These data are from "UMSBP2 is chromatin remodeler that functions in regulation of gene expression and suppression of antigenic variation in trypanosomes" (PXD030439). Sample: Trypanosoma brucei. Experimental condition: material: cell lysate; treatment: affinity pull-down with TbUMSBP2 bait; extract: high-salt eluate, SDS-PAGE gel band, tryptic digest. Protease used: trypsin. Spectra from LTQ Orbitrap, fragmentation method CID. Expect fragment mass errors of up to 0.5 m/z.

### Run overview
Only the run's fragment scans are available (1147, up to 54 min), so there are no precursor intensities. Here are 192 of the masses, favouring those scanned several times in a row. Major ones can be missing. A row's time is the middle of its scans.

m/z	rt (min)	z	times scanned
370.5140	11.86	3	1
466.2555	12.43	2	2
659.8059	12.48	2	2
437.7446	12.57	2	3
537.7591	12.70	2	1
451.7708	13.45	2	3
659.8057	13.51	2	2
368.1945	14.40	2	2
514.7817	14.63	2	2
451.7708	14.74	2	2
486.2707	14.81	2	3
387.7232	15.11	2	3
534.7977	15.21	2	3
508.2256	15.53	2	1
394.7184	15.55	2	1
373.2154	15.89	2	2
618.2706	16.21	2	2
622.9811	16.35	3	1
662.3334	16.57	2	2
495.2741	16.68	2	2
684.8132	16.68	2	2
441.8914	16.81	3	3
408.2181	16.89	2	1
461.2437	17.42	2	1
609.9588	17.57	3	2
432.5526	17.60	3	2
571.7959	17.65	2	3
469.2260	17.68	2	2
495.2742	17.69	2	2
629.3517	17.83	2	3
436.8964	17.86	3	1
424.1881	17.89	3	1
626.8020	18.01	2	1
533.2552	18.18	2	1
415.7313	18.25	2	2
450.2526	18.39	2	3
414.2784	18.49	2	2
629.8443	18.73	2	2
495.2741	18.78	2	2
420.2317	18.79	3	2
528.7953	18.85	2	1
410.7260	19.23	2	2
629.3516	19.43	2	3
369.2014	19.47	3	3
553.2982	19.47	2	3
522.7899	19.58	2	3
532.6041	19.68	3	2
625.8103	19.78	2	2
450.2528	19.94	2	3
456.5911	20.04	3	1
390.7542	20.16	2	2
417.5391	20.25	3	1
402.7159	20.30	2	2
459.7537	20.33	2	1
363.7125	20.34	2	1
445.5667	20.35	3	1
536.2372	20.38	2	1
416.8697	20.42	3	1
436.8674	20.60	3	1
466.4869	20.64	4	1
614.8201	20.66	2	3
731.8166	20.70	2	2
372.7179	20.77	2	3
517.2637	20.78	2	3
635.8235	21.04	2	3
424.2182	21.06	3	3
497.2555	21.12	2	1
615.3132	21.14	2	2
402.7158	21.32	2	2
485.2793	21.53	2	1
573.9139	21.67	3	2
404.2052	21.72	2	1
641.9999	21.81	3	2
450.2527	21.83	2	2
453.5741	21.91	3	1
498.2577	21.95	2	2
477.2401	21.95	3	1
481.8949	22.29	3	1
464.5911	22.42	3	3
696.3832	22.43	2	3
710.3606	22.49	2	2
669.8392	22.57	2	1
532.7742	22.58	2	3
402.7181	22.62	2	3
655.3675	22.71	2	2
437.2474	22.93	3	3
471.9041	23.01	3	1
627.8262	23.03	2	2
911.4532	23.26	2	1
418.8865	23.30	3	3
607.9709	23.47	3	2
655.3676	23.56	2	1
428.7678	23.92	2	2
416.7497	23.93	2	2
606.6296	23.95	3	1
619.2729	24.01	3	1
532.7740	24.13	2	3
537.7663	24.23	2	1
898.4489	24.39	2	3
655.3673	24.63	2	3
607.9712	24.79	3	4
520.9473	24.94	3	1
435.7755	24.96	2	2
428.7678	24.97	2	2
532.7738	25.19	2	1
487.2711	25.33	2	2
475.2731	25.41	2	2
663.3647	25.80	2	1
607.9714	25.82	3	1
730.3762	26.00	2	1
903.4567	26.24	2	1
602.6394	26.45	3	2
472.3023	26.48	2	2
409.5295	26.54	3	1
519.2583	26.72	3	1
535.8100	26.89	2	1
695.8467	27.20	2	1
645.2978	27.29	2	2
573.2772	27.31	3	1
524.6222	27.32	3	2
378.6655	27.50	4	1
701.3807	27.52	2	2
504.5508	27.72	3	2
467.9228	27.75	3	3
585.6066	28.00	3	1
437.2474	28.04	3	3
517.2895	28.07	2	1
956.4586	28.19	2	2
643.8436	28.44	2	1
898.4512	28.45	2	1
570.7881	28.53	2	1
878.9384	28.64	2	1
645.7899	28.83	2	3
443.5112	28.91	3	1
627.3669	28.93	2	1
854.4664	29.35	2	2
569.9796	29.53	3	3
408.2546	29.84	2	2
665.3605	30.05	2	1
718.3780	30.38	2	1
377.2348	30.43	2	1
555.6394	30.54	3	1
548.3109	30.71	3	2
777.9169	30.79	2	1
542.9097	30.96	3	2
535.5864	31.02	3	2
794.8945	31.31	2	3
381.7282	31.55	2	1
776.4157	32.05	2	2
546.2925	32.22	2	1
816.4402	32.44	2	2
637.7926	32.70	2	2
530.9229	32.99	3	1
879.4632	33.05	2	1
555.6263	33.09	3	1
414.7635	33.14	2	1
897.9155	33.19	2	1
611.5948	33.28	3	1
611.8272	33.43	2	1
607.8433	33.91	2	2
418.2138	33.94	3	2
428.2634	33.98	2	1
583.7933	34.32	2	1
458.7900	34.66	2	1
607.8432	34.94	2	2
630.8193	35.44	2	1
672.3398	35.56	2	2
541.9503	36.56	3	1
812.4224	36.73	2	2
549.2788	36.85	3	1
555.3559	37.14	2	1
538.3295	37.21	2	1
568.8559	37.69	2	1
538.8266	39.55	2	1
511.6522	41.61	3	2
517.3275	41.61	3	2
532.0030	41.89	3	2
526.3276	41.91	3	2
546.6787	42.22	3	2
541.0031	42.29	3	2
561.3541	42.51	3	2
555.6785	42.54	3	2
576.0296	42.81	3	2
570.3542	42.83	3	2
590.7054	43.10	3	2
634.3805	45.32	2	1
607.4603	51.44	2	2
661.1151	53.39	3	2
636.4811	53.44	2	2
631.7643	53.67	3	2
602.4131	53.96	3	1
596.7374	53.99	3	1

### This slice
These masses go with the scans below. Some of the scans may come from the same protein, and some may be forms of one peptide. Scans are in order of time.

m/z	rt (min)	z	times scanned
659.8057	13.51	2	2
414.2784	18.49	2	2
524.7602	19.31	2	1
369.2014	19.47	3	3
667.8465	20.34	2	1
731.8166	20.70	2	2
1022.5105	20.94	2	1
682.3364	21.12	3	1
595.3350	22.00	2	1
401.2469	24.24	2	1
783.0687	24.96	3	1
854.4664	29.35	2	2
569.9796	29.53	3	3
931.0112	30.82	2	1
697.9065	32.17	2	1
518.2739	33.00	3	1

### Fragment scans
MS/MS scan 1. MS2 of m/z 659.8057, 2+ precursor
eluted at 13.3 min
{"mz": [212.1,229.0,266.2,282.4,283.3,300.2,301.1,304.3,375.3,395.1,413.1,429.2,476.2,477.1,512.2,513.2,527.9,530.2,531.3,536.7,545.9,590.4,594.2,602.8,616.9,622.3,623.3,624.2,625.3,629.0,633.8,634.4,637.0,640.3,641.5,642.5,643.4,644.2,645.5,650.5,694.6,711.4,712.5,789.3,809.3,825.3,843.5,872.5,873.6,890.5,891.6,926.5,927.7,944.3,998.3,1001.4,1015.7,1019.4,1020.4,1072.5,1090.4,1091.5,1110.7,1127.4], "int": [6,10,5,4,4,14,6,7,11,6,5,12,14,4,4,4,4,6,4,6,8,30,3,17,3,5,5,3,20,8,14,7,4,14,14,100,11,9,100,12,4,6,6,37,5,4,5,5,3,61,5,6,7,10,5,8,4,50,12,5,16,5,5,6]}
Annotated peaks: 304.3 = y2 +ER; 375.3 = y3 +A; 476.2 = y4 +T; 590.4 = y5 +N; 789.3 = y7 +QA; 890.5 = y8 +T; 1019.4 = y9 +E; 1090.4 = y10 +A; 545.9 = y10 2+; 602.8 = y11 2+ +N; 229.0 = b2 +NN; 300.2 = b3 +A; 429.2 = b4 +E; 530.2 = b5 +T; 843.5 = b8 +QAN; 944.3 = b9 +T; 872.5 = y8-H2O; 1001.4 = y9-H2O; 1072.5 = y10-H2O; 212.1 = b2-NH3; 283.3 = b3-NH3; 512.2 = b5-H2O; 513.2 = b5-NH3; 640.3 = b6-H2O; 711.4 = b7-H2O; 825.3 = b8-H2O; 926.5 = b9-H2O; 998.3 = b10-NH3; 1127.4 = b11-NH3; 477.1 = y4 isotope; 891.6 = y8 isotope; 1020.4 = y9 isotope; 1091.5 = y10 isotope
First choice: NNAETQANTAER (prob. 99%)

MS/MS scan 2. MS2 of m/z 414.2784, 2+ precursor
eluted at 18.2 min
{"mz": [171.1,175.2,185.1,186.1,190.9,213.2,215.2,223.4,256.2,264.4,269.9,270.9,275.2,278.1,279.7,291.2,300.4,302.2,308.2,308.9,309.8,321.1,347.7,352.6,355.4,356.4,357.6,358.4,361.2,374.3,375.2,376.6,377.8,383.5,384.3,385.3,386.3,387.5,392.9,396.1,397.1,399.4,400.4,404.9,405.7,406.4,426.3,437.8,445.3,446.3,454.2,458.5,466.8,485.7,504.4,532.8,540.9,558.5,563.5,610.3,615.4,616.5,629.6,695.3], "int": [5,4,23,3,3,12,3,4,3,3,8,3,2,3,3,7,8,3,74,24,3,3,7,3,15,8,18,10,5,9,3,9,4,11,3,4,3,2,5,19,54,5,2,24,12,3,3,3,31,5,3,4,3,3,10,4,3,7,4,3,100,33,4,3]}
Annotated peaks: 175.2 = y1 +R; 374.3 = y3 +AK; 445.3 = y4 +A; 615.4 = y6 +GL; 308.2 = y6 2+; 357.6 = y7 2+ +V; 213.2 = b2 +LV; 185.1 = a2; 375.2 = y3 isotope; 446.3 = y4 isotope; 616.5 = y6 isotope
First choice: LVGLAAKR (prob. 98%)

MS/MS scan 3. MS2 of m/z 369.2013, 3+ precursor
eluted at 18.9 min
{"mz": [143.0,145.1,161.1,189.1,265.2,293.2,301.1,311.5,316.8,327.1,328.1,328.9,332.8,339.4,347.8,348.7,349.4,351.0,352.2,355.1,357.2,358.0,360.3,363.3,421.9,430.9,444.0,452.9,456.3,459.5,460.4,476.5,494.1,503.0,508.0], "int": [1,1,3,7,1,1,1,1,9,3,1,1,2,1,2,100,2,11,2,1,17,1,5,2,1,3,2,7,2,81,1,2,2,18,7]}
Annotated peaks: 316.8 = y5 2+; 430.9 = y7 2+ +ID; 459.5 = y8 2+ +G; 503.0 = y9 2+ +S; 189.1 = b2 +TS; 161.1 = a2; 363.3 = prec-H2O 3+
First choice: TSGIDLSKER (prob. 90%)

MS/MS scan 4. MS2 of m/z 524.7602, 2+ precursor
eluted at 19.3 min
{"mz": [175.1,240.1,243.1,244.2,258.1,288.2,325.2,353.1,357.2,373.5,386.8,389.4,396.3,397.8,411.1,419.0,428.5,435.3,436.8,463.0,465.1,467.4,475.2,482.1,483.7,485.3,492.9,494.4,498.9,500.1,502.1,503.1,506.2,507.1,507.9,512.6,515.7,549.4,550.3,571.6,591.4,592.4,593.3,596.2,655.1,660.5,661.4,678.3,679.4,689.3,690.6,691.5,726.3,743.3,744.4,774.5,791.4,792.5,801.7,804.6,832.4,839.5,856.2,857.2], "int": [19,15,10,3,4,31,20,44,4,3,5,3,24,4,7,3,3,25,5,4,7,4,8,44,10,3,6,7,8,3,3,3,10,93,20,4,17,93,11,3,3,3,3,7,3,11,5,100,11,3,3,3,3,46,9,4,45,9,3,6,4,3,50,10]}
Annotated peaks: 175.1 = y1 +R; 288.2 = y2 +I; 435.3 = y3 +M[Oxidation]; 549.4 = y4 +N; 678.3 = y5 +E; 791.4 = y6 +I; 396.3 = y6 2+; 258.1 = b2 +EQ; 240.1 = b2-H2O; 353.1 = b3-H2O; 596.2 = b5-H2O; 743.3 = b6-H2O; 515.7 = prec-H2O 2+; 550.3 = y4 isotope; 679.4 = y5 isotope; 744.4 = b6-H2O isotope; 792.5 = y6 isotope
First choice: EQIENM[Oxidation]IR (prob. 99%)

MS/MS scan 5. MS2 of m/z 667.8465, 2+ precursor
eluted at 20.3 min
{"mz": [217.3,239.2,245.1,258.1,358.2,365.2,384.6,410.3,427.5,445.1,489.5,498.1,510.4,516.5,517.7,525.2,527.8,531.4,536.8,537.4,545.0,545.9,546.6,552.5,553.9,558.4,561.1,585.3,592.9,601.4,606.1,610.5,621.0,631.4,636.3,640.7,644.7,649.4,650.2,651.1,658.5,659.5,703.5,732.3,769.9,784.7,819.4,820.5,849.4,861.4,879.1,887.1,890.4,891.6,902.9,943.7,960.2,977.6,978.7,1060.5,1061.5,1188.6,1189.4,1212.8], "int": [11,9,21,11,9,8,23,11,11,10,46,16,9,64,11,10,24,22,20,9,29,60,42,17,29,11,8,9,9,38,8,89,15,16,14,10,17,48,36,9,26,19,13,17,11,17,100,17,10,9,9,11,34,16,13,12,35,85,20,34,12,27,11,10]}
Annotated peaks: 516.5 = y4; 631.4 = y5 +D; 732.3 = y6 +T; 819.4 = y7 +S; 410.3 = y7 2+; 890.4 = y8 +A; 977.6 = y9 +S; 489.5 = y9 2+; 545.9 = y10 2+ +L; 610.5 = y11 2+ +E; 245.1 = b2 +DE; 358.2 = b3 +L; 445.1 = b4 +S; 1060.5 = b10; 1188.6 = b11 +Q; 258.1 = y2-NH3; 498.1 = b5-H2O; 585.3 = b6-H2O; 217.3 = a2; 517.7 = y4 isotope; 820.5 = y7 isotope; 891.6 = y8 isotope; 978.7 = y9 isotope; 1061.5 = b10 isotope; 1189.4 = b11 isotope
First choice: DELSASTDKLQK (prob. 99%)

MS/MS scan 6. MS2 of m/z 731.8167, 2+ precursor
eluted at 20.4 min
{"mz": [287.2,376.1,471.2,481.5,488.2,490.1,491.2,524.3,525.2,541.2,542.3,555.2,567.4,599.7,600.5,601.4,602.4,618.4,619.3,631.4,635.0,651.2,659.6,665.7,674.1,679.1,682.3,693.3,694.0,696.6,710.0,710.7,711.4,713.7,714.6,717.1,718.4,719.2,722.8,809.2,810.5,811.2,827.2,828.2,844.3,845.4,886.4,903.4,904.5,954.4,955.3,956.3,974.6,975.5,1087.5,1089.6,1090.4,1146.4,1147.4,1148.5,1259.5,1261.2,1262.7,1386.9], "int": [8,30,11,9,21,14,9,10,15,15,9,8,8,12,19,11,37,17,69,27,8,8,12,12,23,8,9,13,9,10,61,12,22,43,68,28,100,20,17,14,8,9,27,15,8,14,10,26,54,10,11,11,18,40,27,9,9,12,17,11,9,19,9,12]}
Annotated peaks: 376.1 = y4; 491.2 = y5 +D; 619.3 = y6 +Q; 718.4 = y7 +V; 904.5 = y8 +W; 975.5 = y9 +A; 1090.4 = y10 +D; 1147.4 = y11 +G; 631.4 = y12 2+ +N; 488.2 = b5; 844.3 = b8 +AWV; 1087.5 = b10 +QD; 1259.5 = b12 +GN[Deamidated]; 886.4 = y8-H2O; 471.2 = b5-NH3; 541.2 = b6-H2O; 954.4 = b9-H2O; 955.3 = b9-NH3; 722.8 = prec-H2O 2+; 719.2 = y7 isotope; 1148.5 = y11 isotope
First choice: SNNGDAWVQDGN[Deamidated]GK (prob. 95%)

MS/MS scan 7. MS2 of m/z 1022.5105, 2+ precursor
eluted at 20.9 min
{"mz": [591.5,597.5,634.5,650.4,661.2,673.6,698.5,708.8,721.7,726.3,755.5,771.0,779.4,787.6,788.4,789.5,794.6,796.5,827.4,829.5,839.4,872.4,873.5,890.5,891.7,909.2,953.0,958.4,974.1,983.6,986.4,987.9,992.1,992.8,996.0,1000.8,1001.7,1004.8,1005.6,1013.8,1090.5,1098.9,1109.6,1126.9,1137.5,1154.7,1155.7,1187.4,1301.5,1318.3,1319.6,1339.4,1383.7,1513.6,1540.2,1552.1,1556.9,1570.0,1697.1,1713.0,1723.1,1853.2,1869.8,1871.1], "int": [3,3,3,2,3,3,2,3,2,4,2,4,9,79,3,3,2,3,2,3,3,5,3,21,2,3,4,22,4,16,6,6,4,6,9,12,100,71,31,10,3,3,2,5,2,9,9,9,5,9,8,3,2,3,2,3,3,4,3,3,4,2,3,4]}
Compared with scan 1, the neutral mass is about 725.41 Da heavier. The peaks in common include scan 1's y8 and y10. Shifted by that mass: scan 1's b4 to 1154.7 (b10 here).
Annotated peaks: 661.2 = y6; 890.5 = y8 +TQ; 1090.5 = y10 +AE; 1318.3 = y12 +NN; 787.6 = y14 2+ +VR; 958.4 = y17 2+ +LVE; 726.3 = b6; 1154.7 = b10; 1383.7 = b12 +TQ; 1869.8 = b17; 872.4 = y8-H2O; 1187.4 = y11-NH3; 1301.5 = y12-NH3; 1556.9 = y14-NH3; 1137.5 = b10-NH3; 698.5 = a6; 1013.8 = prec-H2O 2+; 873.5 = y8-H2O isotope
First choice: ELVEVRNNAETQANTAER (prob. 90%)

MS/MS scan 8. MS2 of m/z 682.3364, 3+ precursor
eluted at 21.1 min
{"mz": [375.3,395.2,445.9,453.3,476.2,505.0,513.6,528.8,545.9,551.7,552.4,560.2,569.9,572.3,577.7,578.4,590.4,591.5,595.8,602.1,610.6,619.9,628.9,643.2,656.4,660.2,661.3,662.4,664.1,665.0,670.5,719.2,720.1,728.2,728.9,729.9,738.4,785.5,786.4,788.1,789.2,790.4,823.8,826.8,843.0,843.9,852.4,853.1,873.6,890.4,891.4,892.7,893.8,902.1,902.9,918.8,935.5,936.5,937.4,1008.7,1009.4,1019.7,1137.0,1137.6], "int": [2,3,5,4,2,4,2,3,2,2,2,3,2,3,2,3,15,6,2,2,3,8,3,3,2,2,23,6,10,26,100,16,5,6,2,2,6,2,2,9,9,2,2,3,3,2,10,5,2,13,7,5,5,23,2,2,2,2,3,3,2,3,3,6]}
Relative to scan 7, the neutral mass is about 0.98 Da heavier. Shared peaks include that scan's y6, y8 and y14 2+.
Annotated peaks: 375.3 = y3 +AER; 476.2 = y4 +T; 590.4 = y5 +N; 661.3 = y6 +A; 890.4 = y8 +TQ; 738.4 = y13 2+; 788.1 = y14 2+ +V; 852.4 = y15 2+ +E; 902.1 = y16 2+ +V; 578.4 = b10 2+; 628.9 = b11 2+ +T; 785.5 = b14 2+ +QAN; 572.3 = y5-H2O; 453.3 = b4-H2O; 719.2 = b13-H2O 2+; 591.5 = y5 isotope; 662.4 = y6 isotope; 891.4 = y8 isotope
First choice: ELVEVRN[Deamidated]NAETQANTAER (prob. 55%) or ELVEVRNN[Deamidated]AETQANTAER (prob. 40%)
These differ only in where the modification sits.

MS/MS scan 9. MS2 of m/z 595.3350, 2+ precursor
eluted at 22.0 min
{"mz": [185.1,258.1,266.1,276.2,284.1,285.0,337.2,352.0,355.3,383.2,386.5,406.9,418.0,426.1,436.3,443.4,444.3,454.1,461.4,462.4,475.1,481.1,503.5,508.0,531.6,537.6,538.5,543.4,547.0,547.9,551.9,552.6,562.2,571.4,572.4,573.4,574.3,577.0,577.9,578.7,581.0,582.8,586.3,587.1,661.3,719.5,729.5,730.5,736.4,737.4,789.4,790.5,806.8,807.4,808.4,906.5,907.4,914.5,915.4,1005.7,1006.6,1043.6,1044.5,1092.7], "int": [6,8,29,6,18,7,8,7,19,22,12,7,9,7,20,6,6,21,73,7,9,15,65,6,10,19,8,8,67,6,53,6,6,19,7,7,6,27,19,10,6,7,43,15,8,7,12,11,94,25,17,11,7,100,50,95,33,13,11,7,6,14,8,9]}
Annotated peaks: 276.2 = y2 +EK; 461.4 = y4 +GQ; 736.4 = y6 +FK; 807.4 = y7 +A; 906.5 = y8 +V; 1005.7 = y9 +V; 503.5 = y9 2+; 1092.7 = y10 +S; 547.0 = y10 2+; 185.1 = b2 +PS; 284.1 = b3 +V; 383.2 = b4 +V; 729.5 = b7 +AFK; 914.5 = b9 +GQ; 1043.6 = b10 +E; 258.1 = y2-H2O; 444.3 = y4-NH3; 719.5 = y6-NH3; 789.4 = y7-H2O; 266.1 = b3-H2O; 436.3 = b5-H2O; 355.3 = a4; 454.1 = b5 or y8 2+; 586.3 = prec-H2O 2+; 462.4 = y4 isotope; 737.4 = y6 isotope; 790.5 = y7-H2O isotope; 808.4 = y7 isotope; 907.4 = y8 isotope; 1044.5 = b10 isotope
First choice: PSVVAFKGQEK (prob. 99%)

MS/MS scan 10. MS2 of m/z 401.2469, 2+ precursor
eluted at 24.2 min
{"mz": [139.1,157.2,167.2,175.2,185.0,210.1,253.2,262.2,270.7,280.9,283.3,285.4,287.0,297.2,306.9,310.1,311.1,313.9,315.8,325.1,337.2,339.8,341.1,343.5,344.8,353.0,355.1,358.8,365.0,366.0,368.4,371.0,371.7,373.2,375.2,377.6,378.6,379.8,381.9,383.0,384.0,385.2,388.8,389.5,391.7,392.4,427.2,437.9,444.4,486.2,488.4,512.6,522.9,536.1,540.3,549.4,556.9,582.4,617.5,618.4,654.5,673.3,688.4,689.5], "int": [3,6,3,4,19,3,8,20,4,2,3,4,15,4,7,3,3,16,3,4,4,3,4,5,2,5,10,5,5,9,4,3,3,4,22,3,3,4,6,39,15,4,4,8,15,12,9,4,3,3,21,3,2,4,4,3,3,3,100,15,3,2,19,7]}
Annotated peaks: 175.2 = y1 +R; 262.2 = y2 +S; 375.2 = y3 +L; 488.4 = y4 +L; 617.5 = y5 +E; 688.4 = y6 +A; 185.0 = b2 +IA; 427.2 = b4 +EL; 540.3 = b5 +L; 167.2 = b2-H2O; 618.4 = y5 isotope; 689.5 = y6 isotope
First choice: IAELLSR (prob. 99%)

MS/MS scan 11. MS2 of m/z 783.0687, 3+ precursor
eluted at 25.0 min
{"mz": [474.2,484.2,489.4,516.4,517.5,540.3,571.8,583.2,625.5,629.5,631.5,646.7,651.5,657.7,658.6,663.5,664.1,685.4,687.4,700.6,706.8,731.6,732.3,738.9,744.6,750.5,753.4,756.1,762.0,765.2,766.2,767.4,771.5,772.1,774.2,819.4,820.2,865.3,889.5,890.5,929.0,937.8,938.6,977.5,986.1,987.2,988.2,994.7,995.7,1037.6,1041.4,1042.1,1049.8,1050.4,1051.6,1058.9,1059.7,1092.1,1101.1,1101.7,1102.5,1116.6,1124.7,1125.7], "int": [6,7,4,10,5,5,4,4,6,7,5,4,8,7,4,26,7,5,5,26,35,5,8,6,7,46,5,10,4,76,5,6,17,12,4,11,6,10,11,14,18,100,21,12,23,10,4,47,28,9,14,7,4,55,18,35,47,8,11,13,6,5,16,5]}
Compared with scan 5, this peptide measures about 1012.51 Da heavier. The peaks in common include scan 5's y4, y5, y6, y7, y8 and y9.
Annotated peaks: 516.4 = y4; 631.5 = y5 +D; 732.3 = y6 +T; 819.4 = y7 +S; 890.5 = y8 +A; 977.5 = y9 +S; 889.5 = y16 2+; 937.8 = y17 2+ +P; 994.7 = y18 2+ +N; 663.5 = y18 3+; 1058.9 = y19 2+ +E; 706.8 = y19 3+; 1124.7 = y20 2+ +M; 750.5 = y20 3+; 474.2 = b4; 685.4 = b6 +PN; 629.5 = b11 2+; 765.2 = b14 2+ +LSA; 1101.1 = b20 2+; 767.4 = b7-NH3; 1092.1 = b20-H2O 2+; 820.2 = y7 isotope
First choice: VMENPNVTKDELSASTDKLQK (prob. 99%)

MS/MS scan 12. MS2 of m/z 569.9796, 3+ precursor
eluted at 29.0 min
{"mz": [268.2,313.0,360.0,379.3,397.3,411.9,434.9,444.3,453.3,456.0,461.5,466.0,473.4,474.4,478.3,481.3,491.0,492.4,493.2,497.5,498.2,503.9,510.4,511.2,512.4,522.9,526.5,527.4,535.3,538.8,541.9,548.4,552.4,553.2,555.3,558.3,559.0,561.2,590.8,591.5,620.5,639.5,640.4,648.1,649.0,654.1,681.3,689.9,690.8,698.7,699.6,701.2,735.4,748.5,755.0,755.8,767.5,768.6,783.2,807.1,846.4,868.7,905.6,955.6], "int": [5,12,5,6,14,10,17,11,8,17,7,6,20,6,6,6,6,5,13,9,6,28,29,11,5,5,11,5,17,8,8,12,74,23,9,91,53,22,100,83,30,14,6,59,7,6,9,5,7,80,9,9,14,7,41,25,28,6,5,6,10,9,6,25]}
Annotated peaks: 473.4 = y4; 620.5 = y5 +F; 868.7 = y7 +TF; 434.9 = y7 2+; 955.6 = y8 +S; 478.3 = y8 2+; 590.8 = y10 2+ +PQ; 648.1 = y11 2+ +N; 698.7 = y12 2+ +T; 755.0 = y13 2+ +I; 503.9 = y13 3+; 654.1 = b12 2+; 397.3 = b4-NH3; 510.4 = b5-H2O; 735.4 = b7-H2O; 411.9 = b8-H2O 2+; 767.5 = y6 or b14 2+; 474.4 = y4 isotope; 511.2 = b5-H2O isotope
First choice: QAITNPQSTFFAVKR (prob. 99%)

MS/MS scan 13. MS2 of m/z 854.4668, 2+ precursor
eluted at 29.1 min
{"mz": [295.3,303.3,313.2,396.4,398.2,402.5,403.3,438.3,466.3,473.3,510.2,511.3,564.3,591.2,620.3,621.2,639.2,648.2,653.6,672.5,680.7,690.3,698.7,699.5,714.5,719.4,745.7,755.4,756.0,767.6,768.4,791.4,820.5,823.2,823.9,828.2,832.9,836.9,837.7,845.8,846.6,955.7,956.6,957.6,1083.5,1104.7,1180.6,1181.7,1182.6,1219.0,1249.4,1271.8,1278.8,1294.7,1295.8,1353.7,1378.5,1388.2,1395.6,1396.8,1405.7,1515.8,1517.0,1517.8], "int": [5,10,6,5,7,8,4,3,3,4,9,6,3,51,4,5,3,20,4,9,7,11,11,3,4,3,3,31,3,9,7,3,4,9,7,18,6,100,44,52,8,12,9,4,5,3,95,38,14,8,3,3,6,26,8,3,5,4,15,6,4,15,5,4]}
The same neutral mass as scan 12, in a different charge state and at about the same time. Shared peaks include scan 12's y4, y5, y8, y10 2+, y11 2+, y12 2+ and y13 2+.
Annotated peaks: 303.3 = y2 +KR; 402.5 = y3 +V; 473.3 = y4 +A; 620.3 = y5 +F; 767.6 = y6 +F; 955.7 = y8 +ST; 1180.6 = y10 +PQ; 591.2 = y10 2+; 1294.7 = y11 +N; 648.2 = y11 2+; 1395.6 = y12 +T; 698.7 = y12 2+; 755.4 = y13 2+ +I; 313.2 = b3 +QAI; 1405.7 = b13; 295.3 = b3-H2O; 396.4 = b4-H2O; 510.2 = b5-H2O; 1515.8 = b14-H2O; 1278.8 = a12; 845.8 = prec-H2O 2+; 956.6 = y8 isotope; 1181.7 = y10 isotope; 1295.8 = y11 isotope; 1396.8 = y12 isotope
First choice: QAITNPQSTFFAVKR (prob. 99%)

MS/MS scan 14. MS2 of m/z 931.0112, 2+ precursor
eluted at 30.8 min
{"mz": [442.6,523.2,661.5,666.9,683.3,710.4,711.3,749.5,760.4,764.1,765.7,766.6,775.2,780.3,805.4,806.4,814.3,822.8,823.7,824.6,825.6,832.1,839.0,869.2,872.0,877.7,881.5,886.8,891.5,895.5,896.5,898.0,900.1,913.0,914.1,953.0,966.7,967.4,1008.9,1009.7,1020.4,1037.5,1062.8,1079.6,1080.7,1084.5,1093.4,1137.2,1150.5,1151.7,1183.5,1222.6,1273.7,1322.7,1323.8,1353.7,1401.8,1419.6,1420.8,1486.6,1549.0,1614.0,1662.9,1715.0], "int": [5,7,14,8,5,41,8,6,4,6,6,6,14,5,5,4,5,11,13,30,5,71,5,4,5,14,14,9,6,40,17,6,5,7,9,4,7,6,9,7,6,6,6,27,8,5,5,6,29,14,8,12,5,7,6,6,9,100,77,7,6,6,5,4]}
Annotated peaks: 661.5 = y6; 824.6 = y7 +Y; 895.5 = y8 +A; 1079.6 = y10 +AL; 1150.5 = y11 +A; 1322.7 = y13 +TA; 1419.6 = y14 +P; 710.4 = y14 2+; 775.2 = y15 2+ +E; 1662.9 = y16 +N; 832.1 = y16 2+; 881.5 = y17 2+ +V; 966.7 = b10; 1037.5 = b11 +A; 1614.0 = b16; 1715.0 = b17 +T; 1401.8 = y14-H2O; 822.8 = y16-H2O 2+; 1020.4 = b11-NH3; 1183.5 = b12-NH3; 1353.7 = b14-NH3; 683.3 = a7; 825.6 = y7 isotope; 896.5 = y8 isotope; 1080.7 = y10 isotope; 1151.7 = y11 isotope; 1323.8 = y13 isotope; 1420.8 = y14 isotope
First choice: VVNEPTAAALAYGLDKTK (prob. 99%)

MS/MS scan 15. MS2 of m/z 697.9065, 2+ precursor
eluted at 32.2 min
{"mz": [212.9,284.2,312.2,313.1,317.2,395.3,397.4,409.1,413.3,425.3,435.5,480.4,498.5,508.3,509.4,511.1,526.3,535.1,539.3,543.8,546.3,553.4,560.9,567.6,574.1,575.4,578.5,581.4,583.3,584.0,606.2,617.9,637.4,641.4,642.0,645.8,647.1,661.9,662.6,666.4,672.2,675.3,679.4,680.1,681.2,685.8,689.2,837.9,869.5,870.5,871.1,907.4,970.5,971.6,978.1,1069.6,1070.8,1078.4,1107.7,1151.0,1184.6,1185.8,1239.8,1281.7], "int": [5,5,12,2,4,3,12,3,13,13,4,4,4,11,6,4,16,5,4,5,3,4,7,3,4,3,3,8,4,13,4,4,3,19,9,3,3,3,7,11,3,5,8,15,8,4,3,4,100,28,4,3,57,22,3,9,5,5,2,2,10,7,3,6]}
Annotated peaks: 317.2 = y3 +AAR; 869.5 = y8; 970.5 = y9 +T; 1069.6 = y10 +V; 1184.6 = y11 +D; 1281.7 = y12 +P; 641.4 = y12 2+; 425.3 = b4; 526.3 = b5 +T; 413.3 = y4-NH3; 584.0 = y11-H2O 2+; 508.3 = b5-H2O; 397.4 = a4; 870.5 = y8 isotope; 971.6 = y9 isotope; 1070.8 = y10 isotope
First choice: LPDVTPTQIIAAR (prob. 99%)

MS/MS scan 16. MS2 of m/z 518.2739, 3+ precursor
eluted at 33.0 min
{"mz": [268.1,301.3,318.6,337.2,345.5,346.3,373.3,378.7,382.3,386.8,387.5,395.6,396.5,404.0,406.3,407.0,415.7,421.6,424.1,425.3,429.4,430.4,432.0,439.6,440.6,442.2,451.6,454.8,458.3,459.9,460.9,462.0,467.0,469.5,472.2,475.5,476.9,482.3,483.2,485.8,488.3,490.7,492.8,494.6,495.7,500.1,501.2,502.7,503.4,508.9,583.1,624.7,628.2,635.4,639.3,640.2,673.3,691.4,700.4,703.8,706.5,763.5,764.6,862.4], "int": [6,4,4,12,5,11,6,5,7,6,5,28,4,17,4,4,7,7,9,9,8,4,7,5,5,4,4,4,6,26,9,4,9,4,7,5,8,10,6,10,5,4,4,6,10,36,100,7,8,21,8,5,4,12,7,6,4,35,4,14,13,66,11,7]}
Annotated peaks: 488.3 = y4; 635.4 = y5 +F; 706.5 = y6 +A; 763.5 = y7 +G; 382.3 = y7 2+; 862.4 = y8 +V; 432.0 = y8 2+; 495.7 = y9 2+ +Q; 691.4 = b6; 395.6 = b7 2+ +V; 459.9 = b9 2+ +GA; 583.1 = b11 2+ +FV; 673.3 = b6-H2O; 764.6 = y7 isotope
First choice: QYSPSQVGAFVLEK (prob. 99%)

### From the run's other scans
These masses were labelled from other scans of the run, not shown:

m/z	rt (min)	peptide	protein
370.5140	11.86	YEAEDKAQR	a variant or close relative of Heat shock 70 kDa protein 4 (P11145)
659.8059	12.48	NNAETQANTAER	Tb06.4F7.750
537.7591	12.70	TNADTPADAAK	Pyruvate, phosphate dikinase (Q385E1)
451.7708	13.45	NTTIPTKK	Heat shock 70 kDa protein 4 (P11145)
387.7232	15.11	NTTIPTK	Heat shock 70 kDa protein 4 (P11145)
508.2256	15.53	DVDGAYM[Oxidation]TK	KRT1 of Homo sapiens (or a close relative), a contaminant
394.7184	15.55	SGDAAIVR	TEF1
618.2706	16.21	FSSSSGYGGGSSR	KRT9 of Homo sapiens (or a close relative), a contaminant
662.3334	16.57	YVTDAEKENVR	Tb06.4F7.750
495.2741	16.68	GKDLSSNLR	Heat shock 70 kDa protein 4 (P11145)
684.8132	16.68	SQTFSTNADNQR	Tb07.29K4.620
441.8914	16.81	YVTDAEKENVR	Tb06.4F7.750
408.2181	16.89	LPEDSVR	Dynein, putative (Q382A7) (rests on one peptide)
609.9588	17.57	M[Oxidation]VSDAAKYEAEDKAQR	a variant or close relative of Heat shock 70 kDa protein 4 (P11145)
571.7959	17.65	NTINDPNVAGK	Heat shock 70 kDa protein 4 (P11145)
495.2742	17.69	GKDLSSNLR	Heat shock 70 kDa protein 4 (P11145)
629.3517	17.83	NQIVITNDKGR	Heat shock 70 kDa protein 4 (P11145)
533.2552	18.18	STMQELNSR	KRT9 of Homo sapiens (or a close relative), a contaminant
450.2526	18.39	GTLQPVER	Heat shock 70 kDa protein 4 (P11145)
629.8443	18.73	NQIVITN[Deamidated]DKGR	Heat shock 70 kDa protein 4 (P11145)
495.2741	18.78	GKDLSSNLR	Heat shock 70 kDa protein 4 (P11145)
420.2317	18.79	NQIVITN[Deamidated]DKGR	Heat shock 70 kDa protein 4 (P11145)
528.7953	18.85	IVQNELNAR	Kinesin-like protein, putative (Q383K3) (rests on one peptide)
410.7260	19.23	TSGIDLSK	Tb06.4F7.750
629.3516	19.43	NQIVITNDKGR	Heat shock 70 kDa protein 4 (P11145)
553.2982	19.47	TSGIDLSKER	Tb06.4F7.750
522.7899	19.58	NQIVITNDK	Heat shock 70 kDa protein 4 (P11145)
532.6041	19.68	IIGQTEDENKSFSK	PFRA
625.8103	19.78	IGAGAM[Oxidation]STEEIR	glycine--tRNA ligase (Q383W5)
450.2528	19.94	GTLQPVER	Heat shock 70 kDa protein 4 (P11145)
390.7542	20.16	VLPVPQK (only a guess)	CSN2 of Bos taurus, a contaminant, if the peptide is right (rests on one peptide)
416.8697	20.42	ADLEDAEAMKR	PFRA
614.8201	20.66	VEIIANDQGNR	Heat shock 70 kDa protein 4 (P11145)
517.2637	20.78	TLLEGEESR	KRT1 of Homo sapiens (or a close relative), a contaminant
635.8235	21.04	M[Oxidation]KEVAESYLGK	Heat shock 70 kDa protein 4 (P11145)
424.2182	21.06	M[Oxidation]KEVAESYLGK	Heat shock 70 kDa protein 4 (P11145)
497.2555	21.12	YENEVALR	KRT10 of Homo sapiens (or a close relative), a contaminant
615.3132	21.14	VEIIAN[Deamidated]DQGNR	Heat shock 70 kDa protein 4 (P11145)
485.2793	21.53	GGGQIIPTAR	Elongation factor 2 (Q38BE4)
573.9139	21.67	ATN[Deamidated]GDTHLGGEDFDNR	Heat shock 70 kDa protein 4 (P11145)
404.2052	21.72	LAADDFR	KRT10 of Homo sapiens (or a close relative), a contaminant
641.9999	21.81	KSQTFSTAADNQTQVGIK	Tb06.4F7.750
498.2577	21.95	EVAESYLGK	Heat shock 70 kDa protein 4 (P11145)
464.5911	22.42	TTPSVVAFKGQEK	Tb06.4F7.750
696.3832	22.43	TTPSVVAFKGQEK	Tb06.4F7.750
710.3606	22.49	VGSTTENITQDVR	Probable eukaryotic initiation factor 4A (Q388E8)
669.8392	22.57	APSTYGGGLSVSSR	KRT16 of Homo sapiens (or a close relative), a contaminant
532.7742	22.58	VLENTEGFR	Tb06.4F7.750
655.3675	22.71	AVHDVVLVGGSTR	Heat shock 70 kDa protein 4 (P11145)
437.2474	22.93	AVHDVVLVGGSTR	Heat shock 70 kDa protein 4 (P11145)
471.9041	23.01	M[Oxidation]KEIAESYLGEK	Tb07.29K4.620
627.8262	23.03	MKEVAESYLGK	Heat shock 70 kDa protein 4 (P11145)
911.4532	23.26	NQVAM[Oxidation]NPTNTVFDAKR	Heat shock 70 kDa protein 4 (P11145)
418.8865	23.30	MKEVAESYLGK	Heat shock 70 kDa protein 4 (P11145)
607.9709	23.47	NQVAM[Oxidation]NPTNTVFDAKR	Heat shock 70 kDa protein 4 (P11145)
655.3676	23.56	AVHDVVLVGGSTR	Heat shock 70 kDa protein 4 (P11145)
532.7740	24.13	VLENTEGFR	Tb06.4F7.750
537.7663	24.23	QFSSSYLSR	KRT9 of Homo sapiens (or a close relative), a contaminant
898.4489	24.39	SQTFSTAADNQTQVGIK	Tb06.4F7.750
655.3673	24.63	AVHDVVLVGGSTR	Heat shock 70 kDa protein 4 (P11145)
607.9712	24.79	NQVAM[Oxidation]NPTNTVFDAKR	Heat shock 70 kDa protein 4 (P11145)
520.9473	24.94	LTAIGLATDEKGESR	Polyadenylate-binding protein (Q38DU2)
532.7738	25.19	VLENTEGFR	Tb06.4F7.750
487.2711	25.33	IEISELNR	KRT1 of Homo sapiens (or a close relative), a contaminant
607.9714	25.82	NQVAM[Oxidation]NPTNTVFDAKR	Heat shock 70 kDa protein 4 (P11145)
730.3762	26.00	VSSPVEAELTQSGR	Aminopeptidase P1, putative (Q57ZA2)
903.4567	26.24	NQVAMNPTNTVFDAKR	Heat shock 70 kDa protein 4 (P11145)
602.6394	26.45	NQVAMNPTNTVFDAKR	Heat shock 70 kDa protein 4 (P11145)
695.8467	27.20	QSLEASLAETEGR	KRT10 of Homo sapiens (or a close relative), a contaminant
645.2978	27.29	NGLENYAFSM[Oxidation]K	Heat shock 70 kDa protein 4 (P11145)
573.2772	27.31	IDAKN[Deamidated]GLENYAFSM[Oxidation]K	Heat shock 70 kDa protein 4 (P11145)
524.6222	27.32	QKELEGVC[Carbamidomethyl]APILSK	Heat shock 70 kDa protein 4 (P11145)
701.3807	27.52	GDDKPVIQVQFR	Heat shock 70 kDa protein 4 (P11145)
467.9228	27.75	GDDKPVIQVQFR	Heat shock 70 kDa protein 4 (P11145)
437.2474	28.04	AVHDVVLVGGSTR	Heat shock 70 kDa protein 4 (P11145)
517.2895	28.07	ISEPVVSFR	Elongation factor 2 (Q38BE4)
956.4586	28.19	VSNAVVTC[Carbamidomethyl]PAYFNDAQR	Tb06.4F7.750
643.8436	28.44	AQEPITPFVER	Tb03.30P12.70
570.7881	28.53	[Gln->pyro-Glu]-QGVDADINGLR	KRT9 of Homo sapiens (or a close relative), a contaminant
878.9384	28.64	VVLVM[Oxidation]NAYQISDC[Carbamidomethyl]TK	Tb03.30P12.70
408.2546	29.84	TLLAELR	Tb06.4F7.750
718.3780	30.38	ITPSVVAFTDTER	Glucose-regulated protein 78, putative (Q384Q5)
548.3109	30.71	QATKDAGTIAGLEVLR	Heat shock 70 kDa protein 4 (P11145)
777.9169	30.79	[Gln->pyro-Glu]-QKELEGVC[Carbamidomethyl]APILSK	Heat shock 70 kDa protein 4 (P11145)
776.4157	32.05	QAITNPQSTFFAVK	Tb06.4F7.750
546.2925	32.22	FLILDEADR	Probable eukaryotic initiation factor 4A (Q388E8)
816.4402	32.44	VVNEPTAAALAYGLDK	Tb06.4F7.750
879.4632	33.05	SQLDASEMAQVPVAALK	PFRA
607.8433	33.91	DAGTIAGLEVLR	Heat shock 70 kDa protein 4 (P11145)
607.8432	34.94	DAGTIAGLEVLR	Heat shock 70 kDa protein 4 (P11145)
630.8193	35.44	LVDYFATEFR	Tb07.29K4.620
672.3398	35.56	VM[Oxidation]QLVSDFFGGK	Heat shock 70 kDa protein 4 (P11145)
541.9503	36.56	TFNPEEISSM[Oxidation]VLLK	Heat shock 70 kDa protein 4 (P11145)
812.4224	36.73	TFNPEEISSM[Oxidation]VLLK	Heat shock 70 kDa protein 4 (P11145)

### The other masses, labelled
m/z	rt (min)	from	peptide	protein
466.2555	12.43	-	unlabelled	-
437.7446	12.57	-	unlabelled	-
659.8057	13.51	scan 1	NNAETQANTAER	Tb06.4F7.750
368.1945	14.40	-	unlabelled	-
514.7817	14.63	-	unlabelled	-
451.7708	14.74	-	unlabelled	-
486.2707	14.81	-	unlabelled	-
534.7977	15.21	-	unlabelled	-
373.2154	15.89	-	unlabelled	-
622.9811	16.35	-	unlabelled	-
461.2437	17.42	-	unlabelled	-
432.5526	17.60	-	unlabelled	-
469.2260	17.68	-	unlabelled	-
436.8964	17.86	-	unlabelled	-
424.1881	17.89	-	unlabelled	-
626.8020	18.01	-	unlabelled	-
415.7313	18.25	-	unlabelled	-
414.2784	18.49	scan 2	LVGLAAKR	Tb06.4F7.750
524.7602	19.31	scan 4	EQIENM[Oxidation]IR	Tb06.4F7.750
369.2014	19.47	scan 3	TSGIDLSKER	Tb06.4F7.750
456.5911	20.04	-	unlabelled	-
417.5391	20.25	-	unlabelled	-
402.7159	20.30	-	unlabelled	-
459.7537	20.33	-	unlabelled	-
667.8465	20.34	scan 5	DELSASTDKLQK	Tb06.4F7.750
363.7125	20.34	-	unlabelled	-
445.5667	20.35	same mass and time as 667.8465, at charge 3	DELSASTDKLQK	Tb06.4F7.750
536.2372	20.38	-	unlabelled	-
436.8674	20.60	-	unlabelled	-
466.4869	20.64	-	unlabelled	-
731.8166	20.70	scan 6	SNNGDAWVQDGN[Deamidated]GK	Tb06.4F7.750
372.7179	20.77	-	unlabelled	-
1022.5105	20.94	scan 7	ELVEVRNNAETQANTAER	Tb06.4F7.750
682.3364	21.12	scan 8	ELVEVRN[Deamidated]NAETQANTAER (site uncertain)	Tb06.4F7.750
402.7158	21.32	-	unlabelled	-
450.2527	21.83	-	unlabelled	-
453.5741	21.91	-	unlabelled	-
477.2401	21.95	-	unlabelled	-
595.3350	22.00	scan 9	PSVVAFKGQEK	Tb06.4F7.750
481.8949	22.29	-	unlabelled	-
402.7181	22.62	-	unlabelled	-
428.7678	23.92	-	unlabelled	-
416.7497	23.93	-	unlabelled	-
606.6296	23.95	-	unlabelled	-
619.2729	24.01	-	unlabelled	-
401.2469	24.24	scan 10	IAELLSR	Paraflagellar rod component, putative (Q382I7)
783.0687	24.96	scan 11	VMENPNVTKDELSASTDKLQK	Tb06.4F7.750
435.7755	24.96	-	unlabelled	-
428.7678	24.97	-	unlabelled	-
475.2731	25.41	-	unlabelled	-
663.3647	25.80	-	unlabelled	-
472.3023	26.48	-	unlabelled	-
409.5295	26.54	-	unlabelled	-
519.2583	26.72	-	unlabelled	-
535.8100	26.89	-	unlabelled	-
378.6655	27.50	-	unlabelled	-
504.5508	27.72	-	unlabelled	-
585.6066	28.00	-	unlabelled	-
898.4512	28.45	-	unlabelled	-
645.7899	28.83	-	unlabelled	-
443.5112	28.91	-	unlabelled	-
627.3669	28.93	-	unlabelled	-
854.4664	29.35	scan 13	QAITNPQSTFFAVKR	Tb06.4F7.750
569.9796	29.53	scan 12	QAITNPQSTFFAVKR	Tb06.4F7.750
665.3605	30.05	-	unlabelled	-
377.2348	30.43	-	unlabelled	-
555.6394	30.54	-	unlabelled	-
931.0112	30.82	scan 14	VVNEPTAAALAYGLDKTK	Tb06.4F7.750
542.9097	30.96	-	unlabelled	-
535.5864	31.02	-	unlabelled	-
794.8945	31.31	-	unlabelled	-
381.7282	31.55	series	likely an ethoxylated polymer, one of a series 44.026 Da apart in neutral mass	-
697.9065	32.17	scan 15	LPDVTPTQIIAAR	Tb03.28C22.890
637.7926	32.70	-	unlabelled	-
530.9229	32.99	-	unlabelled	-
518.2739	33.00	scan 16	QYSPSQVGAFVLEK	Tb06.4F7.750
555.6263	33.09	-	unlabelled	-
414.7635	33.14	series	likely an ethoxylated polymer, one of a series 44.026 Da apart in neutral mass	-
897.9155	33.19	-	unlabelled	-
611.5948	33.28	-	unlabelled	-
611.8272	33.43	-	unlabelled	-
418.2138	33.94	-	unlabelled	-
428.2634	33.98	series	likely an ethoxylated polymer, one of a series 44.026 Da apart in neutral mass	-
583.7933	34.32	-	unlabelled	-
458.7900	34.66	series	likely an ethoxylated polymer, one of a series 44.026 Da apart in neutral mass	-
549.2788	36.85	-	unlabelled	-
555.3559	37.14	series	likely an ethoxylated polymer, one of a series 44.026 Da apart in neutral mass	-
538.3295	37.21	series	likely an ethoxylated polymer, one of a series 44.026 Da apart in neutral mass	-
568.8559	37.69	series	likely an ethoxylated polymer, one of a series 44.026 Da apart in neutral mass	-
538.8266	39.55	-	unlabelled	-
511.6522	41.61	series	likely an ethoxylated polymer, one of a series 44.026 Da apart in neutral mass	-
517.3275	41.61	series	likely an ethoxylated polymer, one of a series 44.026 Da apart in neutral mass	-
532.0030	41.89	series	likely an ethoxylated polymer, one of a series 44.026 Da apart in neutral mass	-
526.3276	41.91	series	likely an ethoxylated polymer, one of a series 44.026 Da apart in neutral mass	-
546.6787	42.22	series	likely an ethoxylated polymer, one of a series 44.026 Da apart in neutral mass	-
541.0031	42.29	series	likely an ethoxylated polymer, one of a series 44.026 Da apart in neutral mass	-
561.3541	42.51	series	likely an ethoxylated polymer, one of a series 44.026 Da apart in neutral mass	-
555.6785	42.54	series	likely an ethoxylated polymer, one of a series 44.026 Da apart in neutral mass	-
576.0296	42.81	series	likely an ethoxylated polymer, one of a series 44.026 Da apart in neutral mass	-
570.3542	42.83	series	likely an ethoxylated polymer, one of a series 44.026 Da apart in neutral mass	-
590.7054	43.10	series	likely an ethoxylated polymer, one of a series 44.026 Da apart in neutral mass	-
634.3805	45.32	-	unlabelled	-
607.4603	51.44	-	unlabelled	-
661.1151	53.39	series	likely an ethoxylated polymer, one of a series 44.026 Da apart in neutral mass	-
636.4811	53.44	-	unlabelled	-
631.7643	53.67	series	likely an ethoxylated polymer, one of a series 44.026 Da apart in neutral mass	-
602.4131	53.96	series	likely an ethoxylated polymer, one of a series 44.026 Da apart in neutral mass	-
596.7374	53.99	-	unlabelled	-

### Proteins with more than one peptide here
- Scans 1, 2, 3, 4, 5, 6, 7, 8, 9, 11, 12, 13, 14 and 16: 12 peptides of Heat shock 70 kDa protein, mitochondrial, putative (Tb06.4F7.750, Q585X3). These scans cover residues 62-95, 120-147, 193-210, 267-276, 530-537, 551-568 and 594-614 of its 657 residues.